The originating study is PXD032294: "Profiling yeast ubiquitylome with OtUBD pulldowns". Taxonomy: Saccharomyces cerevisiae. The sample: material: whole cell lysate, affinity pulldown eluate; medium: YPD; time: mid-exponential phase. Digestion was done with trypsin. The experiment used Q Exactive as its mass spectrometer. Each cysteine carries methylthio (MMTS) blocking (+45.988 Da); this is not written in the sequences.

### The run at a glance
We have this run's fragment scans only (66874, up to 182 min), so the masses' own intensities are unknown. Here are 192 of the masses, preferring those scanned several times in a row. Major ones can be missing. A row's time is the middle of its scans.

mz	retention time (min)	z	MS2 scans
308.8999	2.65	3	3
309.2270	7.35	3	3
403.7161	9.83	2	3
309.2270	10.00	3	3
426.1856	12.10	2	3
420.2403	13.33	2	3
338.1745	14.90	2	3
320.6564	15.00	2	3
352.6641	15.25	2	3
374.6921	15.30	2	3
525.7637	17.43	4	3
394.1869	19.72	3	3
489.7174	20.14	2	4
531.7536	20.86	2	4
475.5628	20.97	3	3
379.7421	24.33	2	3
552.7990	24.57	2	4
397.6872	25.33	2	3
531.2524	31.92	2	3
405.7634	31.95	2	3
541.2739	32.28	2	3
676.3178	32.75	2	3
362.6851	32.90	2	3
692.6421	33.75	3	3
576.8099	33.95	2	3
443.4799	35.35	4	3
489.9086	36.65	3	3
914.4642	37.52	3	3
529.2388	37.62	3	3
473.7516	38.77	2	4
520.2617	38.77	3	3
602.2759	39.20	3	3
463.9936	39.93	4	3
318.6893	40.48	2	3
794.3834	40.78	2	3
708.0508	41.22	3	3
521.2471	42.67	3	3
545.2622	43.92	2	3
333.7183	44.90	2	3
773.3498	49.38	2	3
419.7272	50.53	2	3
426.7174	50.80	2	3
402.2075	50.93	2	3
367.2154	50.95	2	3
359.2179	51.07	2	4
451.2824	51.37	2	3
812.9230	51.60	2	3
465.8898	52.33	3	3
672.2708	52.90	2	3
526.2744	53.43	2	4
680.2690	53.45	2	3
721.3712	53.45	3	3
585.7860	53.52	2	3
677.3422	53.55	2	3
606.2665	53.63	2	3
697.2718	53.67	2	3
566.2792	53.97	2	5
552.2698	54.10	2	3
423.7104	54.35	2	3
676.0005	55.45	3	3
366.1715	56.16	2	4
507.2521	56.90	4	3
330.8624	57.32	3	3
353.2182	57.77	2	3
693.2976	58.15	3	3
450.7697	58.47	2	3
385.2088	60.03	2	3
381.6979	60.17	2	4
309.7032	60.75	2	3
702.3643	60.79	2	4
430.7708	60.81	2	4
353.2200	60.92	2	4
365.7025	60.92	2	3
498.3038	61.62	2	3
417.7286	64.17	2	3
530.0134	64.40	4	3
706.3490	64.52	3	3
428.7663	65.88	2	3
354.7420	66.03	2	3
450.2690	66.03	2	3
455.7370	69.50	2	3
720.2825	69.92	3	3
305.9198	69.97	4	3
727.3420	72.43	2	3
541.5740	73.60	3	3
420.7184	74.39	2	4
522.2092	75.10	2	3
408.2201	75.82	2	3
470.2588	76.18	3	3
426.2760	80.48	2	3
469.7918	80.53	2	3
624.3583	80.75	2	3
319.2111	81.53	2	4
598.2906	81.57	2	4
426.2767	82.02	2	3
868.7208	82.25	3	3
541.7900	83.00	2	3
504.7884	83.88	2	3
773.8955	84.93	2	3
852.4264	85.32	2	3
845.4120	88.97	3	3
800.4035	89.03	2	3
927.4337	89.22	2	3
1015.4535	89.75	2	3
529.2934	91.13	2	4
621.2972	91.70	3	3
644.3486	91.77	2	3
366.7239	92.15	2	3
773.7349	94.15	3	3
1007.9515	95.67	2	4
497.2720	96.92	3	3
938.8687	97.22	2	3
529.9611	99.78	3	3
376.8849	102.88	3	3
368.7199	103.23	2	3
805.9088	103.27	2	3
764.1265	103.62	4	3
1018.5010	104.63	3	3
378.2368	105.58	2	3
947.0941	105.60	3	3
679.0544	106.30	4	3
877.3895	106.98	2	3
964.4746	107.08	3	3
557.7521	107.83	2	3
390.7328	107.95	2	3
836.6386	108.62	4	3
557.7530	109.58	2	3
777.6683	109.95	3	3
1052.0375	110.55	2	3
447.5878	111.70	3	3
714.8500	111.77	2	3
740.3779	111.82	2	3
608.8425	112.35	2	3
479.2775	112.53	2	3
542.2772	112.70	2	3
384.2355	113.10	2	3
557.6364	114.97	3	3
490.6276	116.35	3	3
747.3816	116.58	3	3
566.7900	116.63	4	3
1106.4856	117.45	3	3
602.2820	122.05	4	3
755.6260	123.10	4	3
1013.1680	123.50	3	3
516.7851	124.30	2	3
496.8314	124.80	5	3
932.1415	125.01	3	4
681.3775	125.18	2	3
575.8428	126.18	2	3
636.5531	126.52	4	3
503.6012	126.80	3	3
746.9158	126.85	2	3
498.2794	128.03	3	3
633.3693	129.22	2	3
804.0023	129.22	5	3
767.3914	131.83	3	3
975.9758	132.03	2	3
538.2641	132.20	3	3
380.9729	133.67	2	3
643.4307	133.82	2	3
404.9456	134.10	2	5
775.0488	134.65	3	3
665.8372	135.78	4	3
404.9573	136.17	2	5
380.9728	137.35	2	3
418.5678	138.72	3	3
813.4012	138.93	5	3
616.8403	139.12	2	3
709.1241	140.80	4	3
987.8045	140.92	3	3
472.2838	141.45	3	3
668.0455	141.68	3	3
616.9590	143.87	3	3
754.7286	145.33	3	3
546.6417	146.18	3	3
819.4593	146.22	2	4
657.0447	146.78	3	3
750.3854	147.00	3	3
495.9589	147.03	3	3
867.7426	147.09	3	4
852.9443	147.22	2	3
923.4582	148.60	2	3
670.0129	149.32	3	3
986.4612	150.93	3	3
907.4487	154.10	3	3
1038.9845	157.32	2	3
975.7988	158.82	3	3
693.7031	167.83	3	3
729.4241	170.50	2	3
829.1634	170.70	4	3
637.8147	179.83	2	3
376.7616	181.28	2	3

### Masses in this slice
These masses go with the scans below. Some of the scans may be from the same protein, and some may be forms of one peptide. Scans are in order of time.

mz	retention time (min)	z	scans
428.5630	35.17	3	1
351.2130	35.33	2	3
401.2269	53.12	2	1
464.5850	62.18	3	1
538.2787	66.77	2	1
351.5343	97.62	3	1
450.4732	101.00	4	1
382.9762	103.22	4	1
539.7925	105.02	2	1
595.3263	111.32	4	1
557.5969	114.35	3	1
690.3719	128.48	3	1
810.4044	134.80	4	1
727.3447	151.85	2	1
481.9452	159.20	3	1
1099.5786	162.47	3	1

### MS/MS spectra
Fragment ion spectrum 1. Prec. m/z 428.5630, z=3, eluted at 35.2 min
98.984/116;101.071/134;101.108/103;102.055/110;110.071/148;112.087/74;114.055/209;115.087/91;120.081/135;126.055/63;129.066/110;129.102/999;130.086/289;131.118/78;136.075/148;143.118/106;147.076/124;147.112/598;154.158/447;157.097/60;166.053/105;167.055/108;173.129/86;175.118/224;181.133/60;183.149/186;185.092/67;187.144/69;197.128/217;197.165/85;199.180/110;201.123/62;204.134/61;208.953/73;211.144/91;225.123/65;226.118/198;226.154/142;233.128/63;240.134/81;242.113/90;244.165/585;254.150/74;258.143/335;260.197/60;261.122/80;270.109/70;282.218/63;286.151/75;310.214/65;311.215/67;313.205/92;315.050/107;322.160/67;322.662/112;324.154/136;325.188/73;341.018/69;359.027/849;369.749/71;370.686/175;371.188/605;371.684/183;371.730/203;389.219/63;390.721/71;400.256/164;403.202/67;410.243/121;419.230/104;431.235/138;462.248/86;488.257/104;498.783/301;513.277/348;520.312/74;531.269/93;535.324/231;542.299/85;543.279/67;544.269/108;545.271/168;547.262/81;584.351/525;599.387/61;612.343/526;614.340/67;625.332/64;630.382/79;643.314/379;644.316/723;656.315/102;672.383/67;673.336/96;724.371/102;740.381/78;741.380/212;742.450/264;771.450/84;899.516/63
ID: (+42.01)-ASSPQVHPYKK - highly likely, 90%
Peak annotations: 101.071 (Imm-Q), 101.108 (Imm-K), 110.071 (Imm-H), 114.055 (b1), 129.102 (y1-H2O), 130.086 (y1-NH3), 136.075 (Imm-Y), 147.112 (y1), 270.109 (b3-H2O), 498.783 (y8++), 535.324 (y4), 542.299 (y9++), 672.383 (y5), 771.450 (y6), 899.516 (y7)

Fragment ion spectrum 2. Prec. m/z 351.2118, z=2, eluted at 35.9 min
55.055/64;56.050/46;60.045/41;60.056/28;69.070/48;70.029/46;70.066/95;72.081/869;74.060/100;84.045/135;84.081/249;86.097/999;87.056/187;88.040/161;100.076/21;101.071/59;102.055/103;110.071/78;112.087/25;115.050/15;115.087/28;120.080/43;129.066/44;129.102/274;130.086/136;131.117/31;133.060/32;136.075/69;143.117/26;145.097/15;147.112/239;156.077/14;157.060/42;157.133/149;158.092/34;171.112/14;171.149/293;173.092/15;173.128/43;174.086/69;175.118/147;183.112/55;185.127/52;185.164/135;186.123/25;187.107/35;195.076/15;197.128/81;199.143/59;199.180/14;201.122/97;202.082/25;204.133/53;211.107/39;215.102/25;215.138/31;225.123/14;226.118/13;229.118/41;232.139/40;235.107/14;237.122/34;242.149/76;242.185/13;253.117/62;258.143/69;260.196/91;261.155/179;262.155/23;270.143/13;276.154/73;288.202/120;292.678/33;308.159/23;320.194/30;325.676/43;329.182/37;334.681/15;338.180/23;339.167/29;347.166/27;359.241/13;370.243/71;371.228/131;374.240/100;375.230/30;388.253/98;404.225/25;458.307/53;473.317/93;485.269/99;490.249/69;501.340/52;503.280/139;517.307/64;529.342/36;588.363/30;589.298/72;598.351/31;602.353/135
ID: VVELGGK - more likely than not, 75% / VVEIGGK - less likely, 20%
Peak annotations (first sequence): 72.081 (Imm-V), 84.045 (Imm-E-H2O), 84.081 (Imm-K-NH3), 86.097 (Imm-L/I), 87.056 (internal GG-CO), 102.055 (Imm-E), 115.050 (internal GG), 129.102 (y1-H2O), 130.086 (y1-NH3), 143.117 (internal LG-CO), 147.112 (y1), 171.112 (internal LG), 171.149 (a2), 186.123 (y2-H2O), 187.107 (y2-NH3), 199.143 (b2), 201.122 (internal VE-CO), 204.133 (y2), 211.107 (internal VE-H2O), 229.118 (internal VE), 261.155 (y3), 374.240 (y4), 485.269 (y5-H2O), 503.280 (y5), 602.353 (y6)

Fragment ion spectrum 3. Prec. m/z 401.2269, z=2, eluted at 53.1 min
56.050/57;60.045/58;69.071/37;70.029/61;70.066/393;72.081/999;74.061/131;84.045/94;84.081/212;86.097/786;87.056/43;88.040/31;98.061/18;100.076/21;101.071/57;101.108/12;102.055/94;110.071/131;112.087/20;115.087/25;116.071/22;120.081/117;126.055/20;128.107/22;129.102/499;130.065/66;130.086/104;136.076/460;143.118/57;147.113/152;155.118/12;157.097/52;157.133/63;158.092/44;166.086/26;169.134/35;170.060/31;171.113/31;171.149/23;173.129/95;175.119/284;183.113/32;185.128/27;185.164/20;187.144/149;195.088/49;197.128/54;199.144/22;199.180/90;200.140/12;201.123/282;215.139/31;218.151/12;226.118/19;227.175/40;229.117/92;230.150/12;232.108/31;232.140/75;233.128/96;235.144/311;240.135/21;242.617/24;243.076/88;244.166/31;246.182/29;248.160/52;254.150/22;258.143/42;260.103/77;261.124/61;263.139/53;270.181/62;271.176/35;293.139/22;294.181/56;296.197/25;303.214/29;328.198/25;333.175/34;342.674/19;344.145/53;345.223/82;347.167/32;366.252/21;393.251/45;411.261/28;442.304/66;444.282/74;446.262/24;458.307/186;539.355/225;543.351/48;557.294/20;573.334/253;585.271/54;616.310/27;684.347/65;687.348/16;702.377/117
ID: VEDIGIR - almost certain, 99%
Peak annotations: 72.081 (Imm-V), 84.045 (Imm-E-H2O), 86.097 (Imm-L/I), 88.040 (Imm-D), 102.055 (Imm-E), 112.087 (Imm-R-NH3), 158.092 (y1-NH3), 175.119 (y1), 201.123 (a2), 229.117 (b2), 271.176 (y2-NH3), 328.198 (y3-NH3), 344.145 (b3), 345.223 (y3), 458.307 (y4), 573.334 (y5), 702.377 (y6)

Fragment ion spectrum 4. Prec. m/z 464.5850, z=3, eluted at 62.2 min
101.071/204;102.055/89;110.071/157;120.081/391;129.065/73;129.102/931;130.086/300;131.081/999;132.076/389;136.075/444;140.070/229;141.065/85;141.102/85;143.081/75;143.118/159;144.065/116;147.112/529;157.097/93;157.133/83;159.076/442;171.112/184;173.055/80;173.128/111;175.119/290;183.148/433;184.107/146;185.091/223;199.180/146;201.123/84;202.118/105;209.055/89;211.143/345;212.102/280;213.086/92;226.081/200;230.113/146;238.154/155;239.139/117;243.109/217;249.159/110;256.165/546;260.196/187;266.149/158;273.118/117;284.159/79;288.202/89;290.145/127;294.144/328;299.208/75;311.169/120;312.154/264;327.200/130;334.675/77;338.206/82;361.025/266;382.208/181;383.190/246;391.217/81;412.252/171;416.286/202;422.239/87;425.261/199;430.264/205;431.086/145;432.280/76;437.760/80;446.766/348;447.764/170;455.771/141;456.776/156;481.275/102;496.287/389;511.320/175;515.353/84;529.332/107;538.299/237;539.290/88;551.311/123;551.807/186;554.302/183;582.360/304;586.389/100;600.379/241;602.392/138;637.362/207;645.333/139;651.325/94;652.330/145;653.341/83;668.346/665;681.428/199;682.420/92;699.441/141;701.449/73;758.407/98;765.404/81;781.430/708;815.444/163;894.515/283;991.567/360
ID: SANQPLINEHLR - almost certain, 99%
Peak annotations: 101.071 (Imm-Q), 102.055 (Imm-E), 110.071 (Imm-H), 131.081 (a2), 141.065 (b2-H2O), 159.076 (b2), 175.119 (y1), 273.118 (b3), 288.202 (y2), 334.675 (y5++), 391.217 (y6++), 425.261 (y3), 447.764 (y7++), 496.287 (y8++), 551.311 (y9-H2O++), 551.807 (y9-NH3++), 554.302 (y4), 651.325 (y5-NH3), 668.346 (y5), 781.430 (y6), 894.515 (y7), 991.567 (y8)

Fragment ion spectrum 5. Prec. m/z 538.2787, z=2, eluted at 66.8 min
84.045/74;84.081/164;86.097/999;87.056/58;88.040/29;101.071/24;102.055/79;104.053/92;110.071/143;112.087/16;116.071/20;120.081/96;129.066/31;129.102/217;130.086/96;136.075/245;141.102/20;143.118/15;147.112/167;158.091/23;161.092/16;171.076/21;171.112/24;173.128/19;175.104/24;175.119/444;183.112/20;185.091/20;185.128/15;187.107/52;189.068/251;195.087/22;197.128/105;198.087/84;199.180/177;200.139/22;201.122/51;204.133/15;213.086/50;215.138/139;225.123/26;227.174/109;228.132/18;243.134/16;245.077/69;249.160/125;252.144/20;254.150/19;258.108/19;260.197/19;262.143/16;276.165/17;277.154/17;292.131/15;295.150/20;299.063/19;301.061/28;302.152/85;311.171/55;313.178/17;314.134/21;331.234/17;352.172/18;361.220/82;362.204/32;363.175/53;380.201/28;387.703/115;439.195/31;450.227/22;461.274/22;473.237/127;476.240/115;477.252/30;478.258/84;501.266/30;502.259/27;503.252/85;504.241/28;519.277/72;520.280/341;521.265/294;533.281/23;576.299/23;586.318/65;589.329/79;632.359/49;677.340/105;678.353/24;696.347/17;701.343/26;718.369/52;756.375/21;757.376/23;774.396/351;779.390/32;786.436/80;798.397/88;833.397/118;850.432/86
ID: MGLPTDVNTK - almost certain, 99%
Peak annotations: 84.081 (Imm-K-NH3), 86.097 (Imm-L/I), 87.056 (Imm-N), 88.040 (Imm-D), 104.053 (Imm-M), 129.102 (y1-H2O), 130.086 (y1-NH3), 147.112 (y1), 189.068 (b2), 302.152 (b3), 314.134 (internal PTD), 362.204 (y3), 387.703 (y7++), 461.274 (y4), 576.299 (y5), 677.340 (y6), 696.347 (b7-H2O), 757.376 (y7-NH3), 774.396 (y7)

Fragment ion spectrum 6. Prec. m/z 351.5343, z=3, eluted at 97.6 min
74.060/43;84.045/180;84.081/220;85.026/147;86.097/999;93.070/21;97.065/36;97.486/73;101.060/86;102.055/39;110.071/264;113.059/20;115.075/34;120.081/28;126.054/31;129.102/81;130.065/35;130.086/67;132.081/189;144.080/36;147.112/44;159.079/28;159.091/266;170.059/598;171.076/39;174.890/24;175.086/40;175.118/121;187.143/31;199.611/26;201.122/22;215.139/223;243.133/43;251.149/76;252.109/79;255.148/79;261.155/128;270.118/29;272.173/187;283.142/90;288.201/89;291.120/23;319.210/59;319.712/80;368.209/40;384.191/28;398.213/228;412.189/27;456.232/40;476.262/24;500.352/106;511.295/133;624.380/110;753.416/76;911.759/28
ID: WLELLHNK - almost certain, 99%
Peak annotations: 74.060 (y1++), 84.045 (Imm-E-H2O), 84.081 (Imm-K-NH3), 86.097 (Imm-L/I), 102.055 (Imm-E), 110.071 (Imm-H), 129.102 (y1-H2O), 130.086 (y1-NH3), 147.112 (y1), 159.091 (Imm-W), 199.611 (y3++), 215.139 (internal LE-CO), 243.133 (internal LE), 251.149 (internal LH), 252.109 (internal HN), 261.155 (y2), 272.173 (a2), 368.209 (y6-H2O++), 398.213 (y3), 511.295 (y4), 624.380 (y5), 753.416 (y6)

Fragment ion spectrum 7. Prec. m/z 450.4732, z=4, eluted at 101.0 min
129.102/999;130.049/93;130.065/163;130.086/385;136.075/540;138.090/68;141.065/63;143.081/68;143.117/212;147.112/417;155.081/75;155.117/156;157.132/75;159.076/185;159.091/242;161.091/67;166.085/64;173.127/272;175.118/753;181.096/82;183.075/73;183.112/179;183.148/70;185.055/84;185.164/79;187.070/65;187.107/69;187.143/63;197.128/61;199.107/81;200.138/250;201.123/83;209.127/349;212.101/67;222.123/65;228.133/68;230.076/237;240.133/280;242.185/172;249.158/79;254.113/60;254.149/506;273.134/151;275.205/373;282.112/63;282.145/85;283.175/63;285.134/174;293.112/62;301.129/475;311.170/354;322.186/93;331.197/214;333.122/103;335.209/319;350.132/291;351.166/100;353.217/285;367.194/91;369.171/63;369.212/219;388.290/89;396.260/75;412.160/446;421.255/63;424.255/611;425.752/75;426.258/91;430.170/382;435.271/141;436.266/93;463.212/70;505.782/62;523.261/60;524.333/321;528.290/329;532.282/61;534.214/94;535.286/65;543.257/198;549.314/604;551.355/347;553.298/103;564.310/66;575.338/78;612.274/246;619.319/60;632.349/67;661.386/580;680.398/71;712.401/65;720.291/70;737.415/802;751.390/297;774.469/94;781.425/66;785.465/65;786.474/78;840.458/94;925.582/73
ID: EKLAECDNIGEYIKK - almost certain, 99%
Peak annotations: 129.102 (y1-H2O), 130.086 (y1-NH3), 136.075 (Imm-Y), 147.112 (y1), 240.133 (b2-H2O), 275.205 (y2), 322.186 (y8+++), 350.132 (internal GEY), 353.217 (b3-H2O), 369.212 (y6++), 388.290 (y3), 424.255 (b4-H2O), 425.752 (y7++), 551.355 (y4), 553.298 (b5-H2O), 680.398 (y5), 737.415 (y6)

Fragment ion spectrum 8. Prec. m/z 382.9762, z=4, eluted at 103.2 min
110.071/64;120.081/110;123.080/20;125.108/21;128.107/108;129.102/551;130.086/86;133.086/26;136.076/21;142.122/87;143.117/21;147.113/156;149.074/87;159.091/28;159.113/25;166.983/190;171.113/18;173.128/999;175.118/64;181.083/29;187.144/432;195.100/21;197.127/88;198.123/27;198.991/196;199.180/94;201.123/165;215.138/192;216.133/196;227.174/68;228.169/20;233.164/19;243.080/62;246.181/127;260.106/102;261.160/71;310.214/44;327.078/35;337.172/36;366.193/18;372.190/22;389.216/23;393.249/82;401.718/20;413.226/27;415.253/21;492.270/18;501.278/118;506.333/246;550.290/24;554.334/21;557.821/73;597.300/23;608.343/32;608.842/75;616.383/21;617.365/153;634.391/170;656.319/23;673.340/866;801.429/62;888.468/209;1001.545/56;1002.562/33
ID: SIITLLSKPYHTR - almost certain, 99%
Peak annotations: 110.071 (Imm-H), 136.076 (Imm-Y), 173.128 (a2), 175.118 (y1), 201.123 (b2), 337.172 (y5++), 389.216 (internal KPY), 413.226 (y3), 415.253 (b4), 492.270 (y8-H2O++), 501.278 (y8++), 557.821 (y9++), 608.343 (y10++), 656.319 (y5-NH3), 673.340 (y5), 801.429 (y6), 888.468 (y7), 1001.545 (y8)

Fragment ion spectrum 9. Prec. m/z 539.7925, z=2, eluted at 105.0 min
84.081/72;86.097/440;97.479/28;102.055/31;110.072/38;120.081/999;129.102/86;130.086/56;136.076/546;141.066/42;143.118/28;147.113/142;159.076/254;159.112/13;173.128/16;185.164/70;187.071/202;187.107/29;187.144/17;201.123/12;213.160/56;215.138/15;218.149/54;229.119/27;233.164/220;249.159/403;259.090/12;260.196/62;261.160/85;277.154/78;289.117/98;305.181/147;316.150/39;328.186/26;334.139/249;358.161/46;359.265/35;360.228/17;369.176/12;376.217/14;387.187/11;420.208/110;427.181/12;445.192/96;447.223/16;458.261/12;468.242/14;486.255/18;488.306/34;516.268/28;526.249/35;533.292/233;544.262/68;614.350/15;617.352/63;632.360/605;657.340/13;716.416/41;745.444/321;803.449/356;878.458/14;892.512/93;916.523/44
ID: DAFIVLDSAK - almost certain, 99%
Peak annotations: 84.081 (Imm-K-NH3), 86.097 (Imm-L/I), 120.081 (Imm-F), 129.102 (y1-H2O), 130.086 (y1-NH3), 147.113 (y1), 159.076 (a2), 185.164 (internal IV-CO), 187.071 (b2), 201.123 (y2-NH3), 213.160 (internal IV), 218.149 (y2), 229.119 (internal LD), 233.164 (internal FI-CO), 261.160 (internal FI), 305.181 (y3), 316.150 (internal LDS), 328.186 (internal VLD), 334.139 (b3), 360.228 (internal FIV), 387.187 (internal LDSA), 420.208 (y4), 447.223 (b4), 516.268 (y5-NH3), 533.292 (y5), 614.350 (y6-H2O), 632.360 (y6), 745.444 (y7), 892.512 (y8)

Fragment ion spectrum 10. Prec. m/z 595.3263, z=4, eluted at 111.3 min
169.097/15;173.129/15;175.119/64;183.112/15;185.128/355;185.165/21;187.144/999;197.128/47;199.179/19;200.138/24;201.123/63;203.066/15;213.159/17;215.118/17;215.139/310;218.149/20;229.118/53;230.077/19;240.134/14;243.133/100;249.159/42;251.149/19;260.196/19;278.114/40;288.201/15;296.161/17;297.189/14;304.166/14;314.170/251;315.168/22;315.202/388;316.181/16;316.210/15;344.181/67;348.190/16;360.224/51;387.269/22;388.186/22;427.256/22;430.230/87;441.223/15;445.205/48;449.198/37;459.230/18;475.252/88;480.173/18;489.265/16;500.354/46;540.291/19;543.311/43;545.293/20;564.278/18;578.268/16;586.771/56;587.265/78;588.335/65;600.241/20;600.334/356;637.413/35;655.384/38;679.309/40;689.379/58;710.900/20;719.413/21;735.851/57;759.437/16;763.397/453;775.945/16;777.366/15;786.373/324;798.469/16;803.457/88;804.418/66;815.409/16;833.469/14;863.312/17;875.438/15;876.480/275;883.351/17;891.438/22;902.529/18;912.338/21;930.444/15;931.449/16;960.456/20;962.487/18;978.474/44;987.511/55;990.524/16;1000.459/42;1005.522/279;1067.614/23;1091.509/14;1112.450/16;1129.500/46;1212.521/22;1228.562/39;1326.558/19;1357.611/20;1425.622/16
ID: no confident match

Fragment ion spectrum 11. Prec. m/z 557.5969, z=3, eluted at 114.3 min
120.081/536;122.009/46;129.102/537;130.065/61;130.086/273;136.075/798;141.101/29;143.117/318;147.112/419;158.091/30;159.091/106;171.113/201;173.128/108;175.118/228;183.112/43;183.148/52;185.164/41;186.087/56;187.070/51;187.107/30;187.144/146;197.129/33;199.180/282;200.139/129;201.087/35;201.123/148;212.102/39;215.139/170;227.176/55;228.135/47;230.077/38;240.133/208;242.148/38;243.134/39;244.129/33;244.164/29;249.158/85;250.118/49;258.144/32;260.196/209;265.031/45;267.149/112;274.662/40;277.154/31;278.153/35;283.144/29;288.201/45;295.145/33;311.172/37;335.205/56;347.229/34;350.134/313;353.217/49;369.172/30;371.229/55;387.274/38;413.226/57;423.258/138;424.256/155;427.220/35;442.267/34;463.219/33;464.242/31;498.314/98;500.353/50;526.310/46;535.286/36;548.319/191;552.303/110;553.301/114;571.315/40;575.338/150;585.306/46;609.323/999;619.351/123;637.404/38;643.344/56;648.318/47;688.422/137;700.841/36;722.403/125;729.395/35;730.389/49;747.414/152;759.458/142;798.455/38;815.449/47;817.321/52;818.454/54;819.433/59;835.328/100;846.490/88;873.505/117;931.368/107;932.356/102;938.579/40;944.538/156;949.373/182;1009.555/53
Compared with scan 7, this peptide measures about 128.09 Da lighter. Shared peaks include scan 7's y1. Moved by the same mass: that scan's y3 to 260.196 (y2 here), y4 to 423.258 (y3 here), y5 to 552.303 (y4 here), y6 to 609.323 (y5 here).
ID: EKLAECDNIGEYIK - almost certain, 99%
Peak annotations: 129.102 (y1-H2O), 130.086 (y1-NH3), 136.075 (Imm-Y), 147.112 (y1), 240.133 (b2-H2O), 258.144 (b2), 260.196 (y2), 277.154 (b5-H2O++), 350.134 (internal GEY), 353.217 (b3-H2O), 371.229 (b3), 423.258 (y3), 424.256 (b4-H2O), 442.267 (b4), 463.219 (internal IGEY), 535.286 (y4-NH3), 552.303 (y4), 553.301 (b5-H2O), 571.315 (b5), 609.323 (y5), 722.403 (y6), 817.321 (b7-H2O), 818.454 (y7-H2O), 819.433 (y7-NH3), 835.328 (b7), 931.368 (b8-H2O), 932.356 (b8-NH3), 949.373 (b8)

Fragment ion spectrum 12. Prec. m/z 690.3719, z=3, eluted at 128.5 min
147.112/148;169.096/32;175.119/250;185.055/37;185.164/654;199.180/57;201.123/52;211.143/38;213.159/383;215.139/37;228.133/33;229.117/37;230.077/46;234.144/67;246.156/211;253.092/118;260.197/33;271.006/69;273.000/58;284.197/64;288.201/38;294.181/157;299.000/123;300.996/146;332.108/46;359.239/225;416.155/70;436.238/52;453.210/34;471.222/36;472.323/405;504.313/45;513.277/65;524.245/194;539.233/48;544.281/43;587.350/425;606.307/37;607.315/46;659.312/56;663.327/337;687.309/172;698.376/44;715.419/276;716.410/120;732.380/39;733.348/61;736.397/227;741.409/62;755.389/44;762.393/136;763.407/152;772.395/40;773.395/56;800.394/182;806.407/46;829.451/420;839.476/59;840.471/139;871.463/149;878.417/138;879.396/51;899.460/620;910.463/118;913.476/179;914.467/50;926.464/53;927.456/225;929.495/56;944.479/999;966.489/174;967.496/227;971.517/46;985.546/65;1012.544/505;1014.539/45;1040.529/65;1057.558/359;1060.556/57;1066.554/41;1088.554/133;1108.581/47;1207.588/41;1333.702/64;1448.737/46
ID: VLASLHDYILN(+0.98)NQDLIAR - almost certain, 98%
Peak annotations: 175.119 (y1), 185.164 (a2), 201.123 (internal SL), 213.159 (b2), 229.117 (internal LN(+0.98)), 230.077 (internal N(+0.98)N), 246.156 (y2), 253.092 (internal HD), 284.197 (b3), 294.181 (y5++), 359.239 (y3), 416.155 (internal HDY), 453.210 (internal SLHD), 471.222 (internal LN(+0.98)NQ), 472.323 (y4), 587.350 (y5), 698.376 (y6-NH3), 736.397 (b7), 829.451 (y7), 871.463 (a8), 899.460 (b8), 926.464 (y8-H2O), 927.456 (y8-NH3), 944.479 (y8), 1012.544 (b9), 1040.529 (y9-NH3), 1057.558 (y9), 1333.702 (y11), 1448.737 (y12)

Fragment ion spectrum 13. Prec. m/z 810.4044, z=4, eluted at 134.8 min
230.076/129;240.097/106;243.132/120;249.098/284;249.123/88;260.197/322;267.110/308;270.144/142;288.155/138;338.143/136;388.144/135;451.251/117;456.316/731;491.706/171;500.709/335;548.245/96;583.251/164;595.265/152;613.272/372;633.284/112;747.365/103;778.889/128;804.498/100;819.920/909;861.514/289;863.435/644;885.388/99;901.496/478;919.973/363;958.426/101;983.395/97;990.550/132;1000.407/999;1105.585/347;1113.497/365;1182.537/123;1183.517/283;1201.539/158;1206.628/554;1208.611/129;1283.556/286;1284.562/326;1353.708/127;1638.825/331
ID: EHAFQGTNDLSTVLSPSTFTDEGGYKPVLK - almost certain, 99%
Peak annotations: 230.076 (internal ND), 249.098 (b2-H2O), 249.123 (internal TF), 260.197 (y2), 267.110 (b2), 270.144 (internal STV-H2O), 288.155 (internal STV), 338.143 (b3), 388.144 (internal GTND), 456.316 (y4), 491.706 (b9-H2O++), 500.709 (b9++), 548.245 (b10-H2O++), 595.265 (b5-H2O), 613.272 (b5), 804.498 (y7), 819.920 (y15++), 861.514 (y8), 863.435 (y16++), 885.388 (b8), 919.973 (y17++), 983.395 (b9-NH3), 990.550 (y9), 1000.407 (b9), 1105.585 (y10), 1113.497 (b10), 1182.537 (b11-H2O), 1183.517 (b11-NH3), 1206.628 (y11), 1283.556 (b12-H2O), 1284.562 (b12-NH3), 1353.708 (y12), 1638.825 (y15)

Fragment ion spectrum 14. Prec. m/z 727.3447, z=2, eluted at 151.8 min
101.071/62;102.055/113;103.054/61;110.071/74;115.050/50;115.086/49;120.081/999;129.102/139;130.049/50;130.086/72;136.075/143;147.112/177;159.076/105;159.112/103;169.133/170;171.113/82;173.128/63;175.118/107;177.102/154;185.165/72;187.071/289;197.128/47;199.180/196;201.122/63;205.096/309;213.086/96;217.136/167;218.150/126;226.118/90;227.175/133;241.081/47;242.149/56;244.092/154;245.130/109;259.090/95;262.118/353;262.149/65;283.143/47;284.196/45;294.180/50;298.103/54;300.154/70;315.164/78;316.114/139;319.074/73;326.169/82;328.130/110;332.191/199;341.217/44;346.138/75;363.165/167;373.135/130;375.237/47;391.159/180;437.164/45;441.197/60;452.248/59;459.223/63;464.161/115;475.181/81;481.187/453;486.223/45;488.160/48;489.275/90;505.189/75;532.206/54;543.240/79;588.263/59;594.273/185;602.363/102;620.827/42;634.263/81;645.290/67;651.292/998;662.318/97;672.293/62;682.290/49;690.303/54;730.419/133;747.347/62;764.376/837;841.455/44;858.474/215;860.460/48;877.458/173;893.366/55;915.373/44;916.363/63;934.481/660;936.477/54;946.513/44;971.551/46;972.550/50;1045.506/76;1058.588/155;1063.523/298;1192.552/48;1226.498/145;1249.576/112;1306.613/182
ID: FGGEEGLLGLCNAK - almost certain, 99%
Peak annotations: 102.055 (Imm-E), 115.050 (internal GG), 120.081 (Imm-F), 129.102 (y1-H2O), 130.086 (y1-NH3), 147.112 (y1), 159.076 (internal GE-CO), 171.113 (internal GL), 177.102 (a2), 187.071 (internal GE), 199.180 (internal LL-CO), 201.122 (y2-NH3), 205.096 (b2), 218.150 (y2), 227.175 (internal LL), 241.081 (internal EE-H2O), 244.092 (internal GGE), 259.090 (internal EE), 262.118 (b3), 284.196 (internal GLL), 298.103 (internal GEE-H2O), 300.154 (internal EGL), 315.164 (y3-NH3), 316.114 (internal GEE), 332.191 (y3), 341.217 (internal GLLG), 363.165 (a4), 373.135 (internal GGEE), 391.159 (b4), 464.161 (y4-NH3), 481.187 (y4), 594.273 (y5), 634.263 (y6-NH3), 645.290 (y13-NH3++), 651.292 (y6), 672.293 (b7-H2O), 690.303 (b7), 747.347 (y7-NH3), 764.376 (y7), 877.458 (y8), 934.481 (y9), 1045.506 (y10-H2O), 1063.523 (y10), 1249.576 (y12), 1306.613 (y13)

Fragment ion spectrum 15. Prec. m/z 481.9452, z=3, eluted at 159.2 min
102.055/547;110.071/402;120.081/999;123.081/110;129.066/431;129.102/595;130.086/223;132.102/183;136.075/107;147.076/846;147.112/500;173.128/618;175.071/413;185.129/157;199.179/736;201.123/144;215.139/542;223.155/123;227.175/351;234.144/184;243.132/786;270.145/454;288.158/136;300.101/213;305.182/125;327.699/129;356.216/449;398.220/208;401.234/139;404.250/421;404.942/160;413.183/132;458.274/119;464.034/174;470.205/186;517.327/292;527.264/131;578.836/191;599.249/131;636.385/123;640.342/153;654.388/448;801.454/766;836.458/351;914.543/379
ID: SSLLELFHIVASK - almost certain, 99%
Peak annotations: 102.055 (Imm-E), 110.071 (Imm-H), 120.081 (Imm-F), 129.102 (y1-H2O), 130.086 (y1-NH3), 147.076 (a2), 147.112 (y1), 173.128 (internal SL-CO), 175.071 (b2), 199.179 (internal LL-CO), 201.123 (internal SL), 215.139 (internal LE-CO), 227.175 (internal LL), 234.144 (y2), 243.132 (internal LE), 270.145 (b3-H2O), 288.158 (b3), 305.182 (y3), 327.699 (y6++), 356.216 (internal LLE), 398.220 (internal LFH), 401.234 (b4), 404.250 (y4), 517.327 (y5), 578.836 (y10++), 636.385 (y6-H2O), 654.388 (y6), 801.454 (y7), 914.543 (y8)

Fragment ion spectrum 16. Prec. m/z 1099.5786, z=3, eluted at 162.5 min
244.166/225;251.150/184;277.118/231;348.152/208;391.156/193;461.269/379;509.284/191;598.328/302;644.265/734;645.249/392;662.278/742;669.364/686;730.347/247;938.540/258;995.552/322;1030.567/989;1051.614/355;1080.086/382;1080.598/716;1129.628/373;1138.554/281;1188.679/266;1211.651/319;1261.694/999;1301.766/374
ID: EAFENAITYVVATGGSTNAVLHLVAVAHSAGVK - highly likely, 90%
Peak annotations: 251.150 (internal LH), 277.118 (internal FE), 348.152 (b3), 391.156 (internal FEN), 461.269 (y5), 598.328 (y6), 644.265 (b6-H2O), 645.249 (b6-NH3), 662.278 (b6), 669.364 (y7), 938.540 (y10), 1030.567 (y22++), 1051.614 (y11), 1080.086 (y23++), 1129.628 (y24++), 1138.554 (b10), 1188.679 (y12), 1261.694 (y26++), 1301.766 (y13)

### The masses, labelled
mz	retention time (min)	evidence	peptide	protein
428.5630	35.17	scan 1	(+42.01)-ASSPQVHPYKK	SKT5
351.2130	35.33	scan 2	VVELGGK (I or L uncertain)	MSC7 (or a close relative)
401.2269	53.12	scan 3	VEDIGIR	TRA1
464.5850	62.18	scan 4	SANQPLINEHLR	SKT5
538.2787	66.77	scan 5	MGLPTDVNTK	SKT5
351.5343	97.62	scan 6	WLELLHNK	TRA1
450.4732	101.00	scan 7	EKLAECDNIGEYIKK	ILV3
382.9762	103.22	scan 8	SIITLLSKPYHTR	TRA1
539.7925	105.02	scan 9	DAFIVLDSAK	MSC7
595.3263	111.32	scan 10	unlabelled	-
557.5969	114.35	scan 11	EKLAECDNIGEYIK	ILV3
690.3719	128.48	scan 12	VLASLHDYILN(+0.98)NQDLIAR	MSC7
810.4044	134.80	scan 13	EHAFQGTNDLSTVLSPSTFTDEGGYKPVLK	YCR043C
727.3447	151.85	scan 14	FGGEEGLLGLCNAK	MSC7
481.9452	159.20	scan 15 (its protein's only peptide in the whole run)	SSLLELFHIVASK	PTR3 (rests on one peptide)
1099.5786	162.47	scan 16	EAFENAITYVVATGGSTNAVLHLVAVAHSAGVK	ILV3

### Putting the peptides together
- Scans 1, 4 and 5: 3 peptides of Chitin synthase regulator SKT5 (SKT5, P34226). These scans cover residues 2-12, 64-75 and 358-367 of its 696 residues.
- Scans 2, 9, 12 and 14: 4 peptides of Putative aldehyde dehydrogenase-like protein YHR039C (MSC7, P38694). These scans cover residues 159-176, 352-368 and 572-585 of its 644 residues. 1 of the peptides could also come from a close relative.
- Scans 3, 6 and 8: 3 peptides of SAGA complex/NuA4 acetyltransferase complex subunit TRA1 (TRA1, P38811). These scans cover residues 1833-1840, 2426-2432 and 2582-2594 of its 3744 residues.
- Scans 7, 11 and 16: 3 peptides of Dihydroxy-acid dehydratase, mitochondrial (ILV3, P39522). These scans cover residues 253-267 and 282-314 of its 585 residues.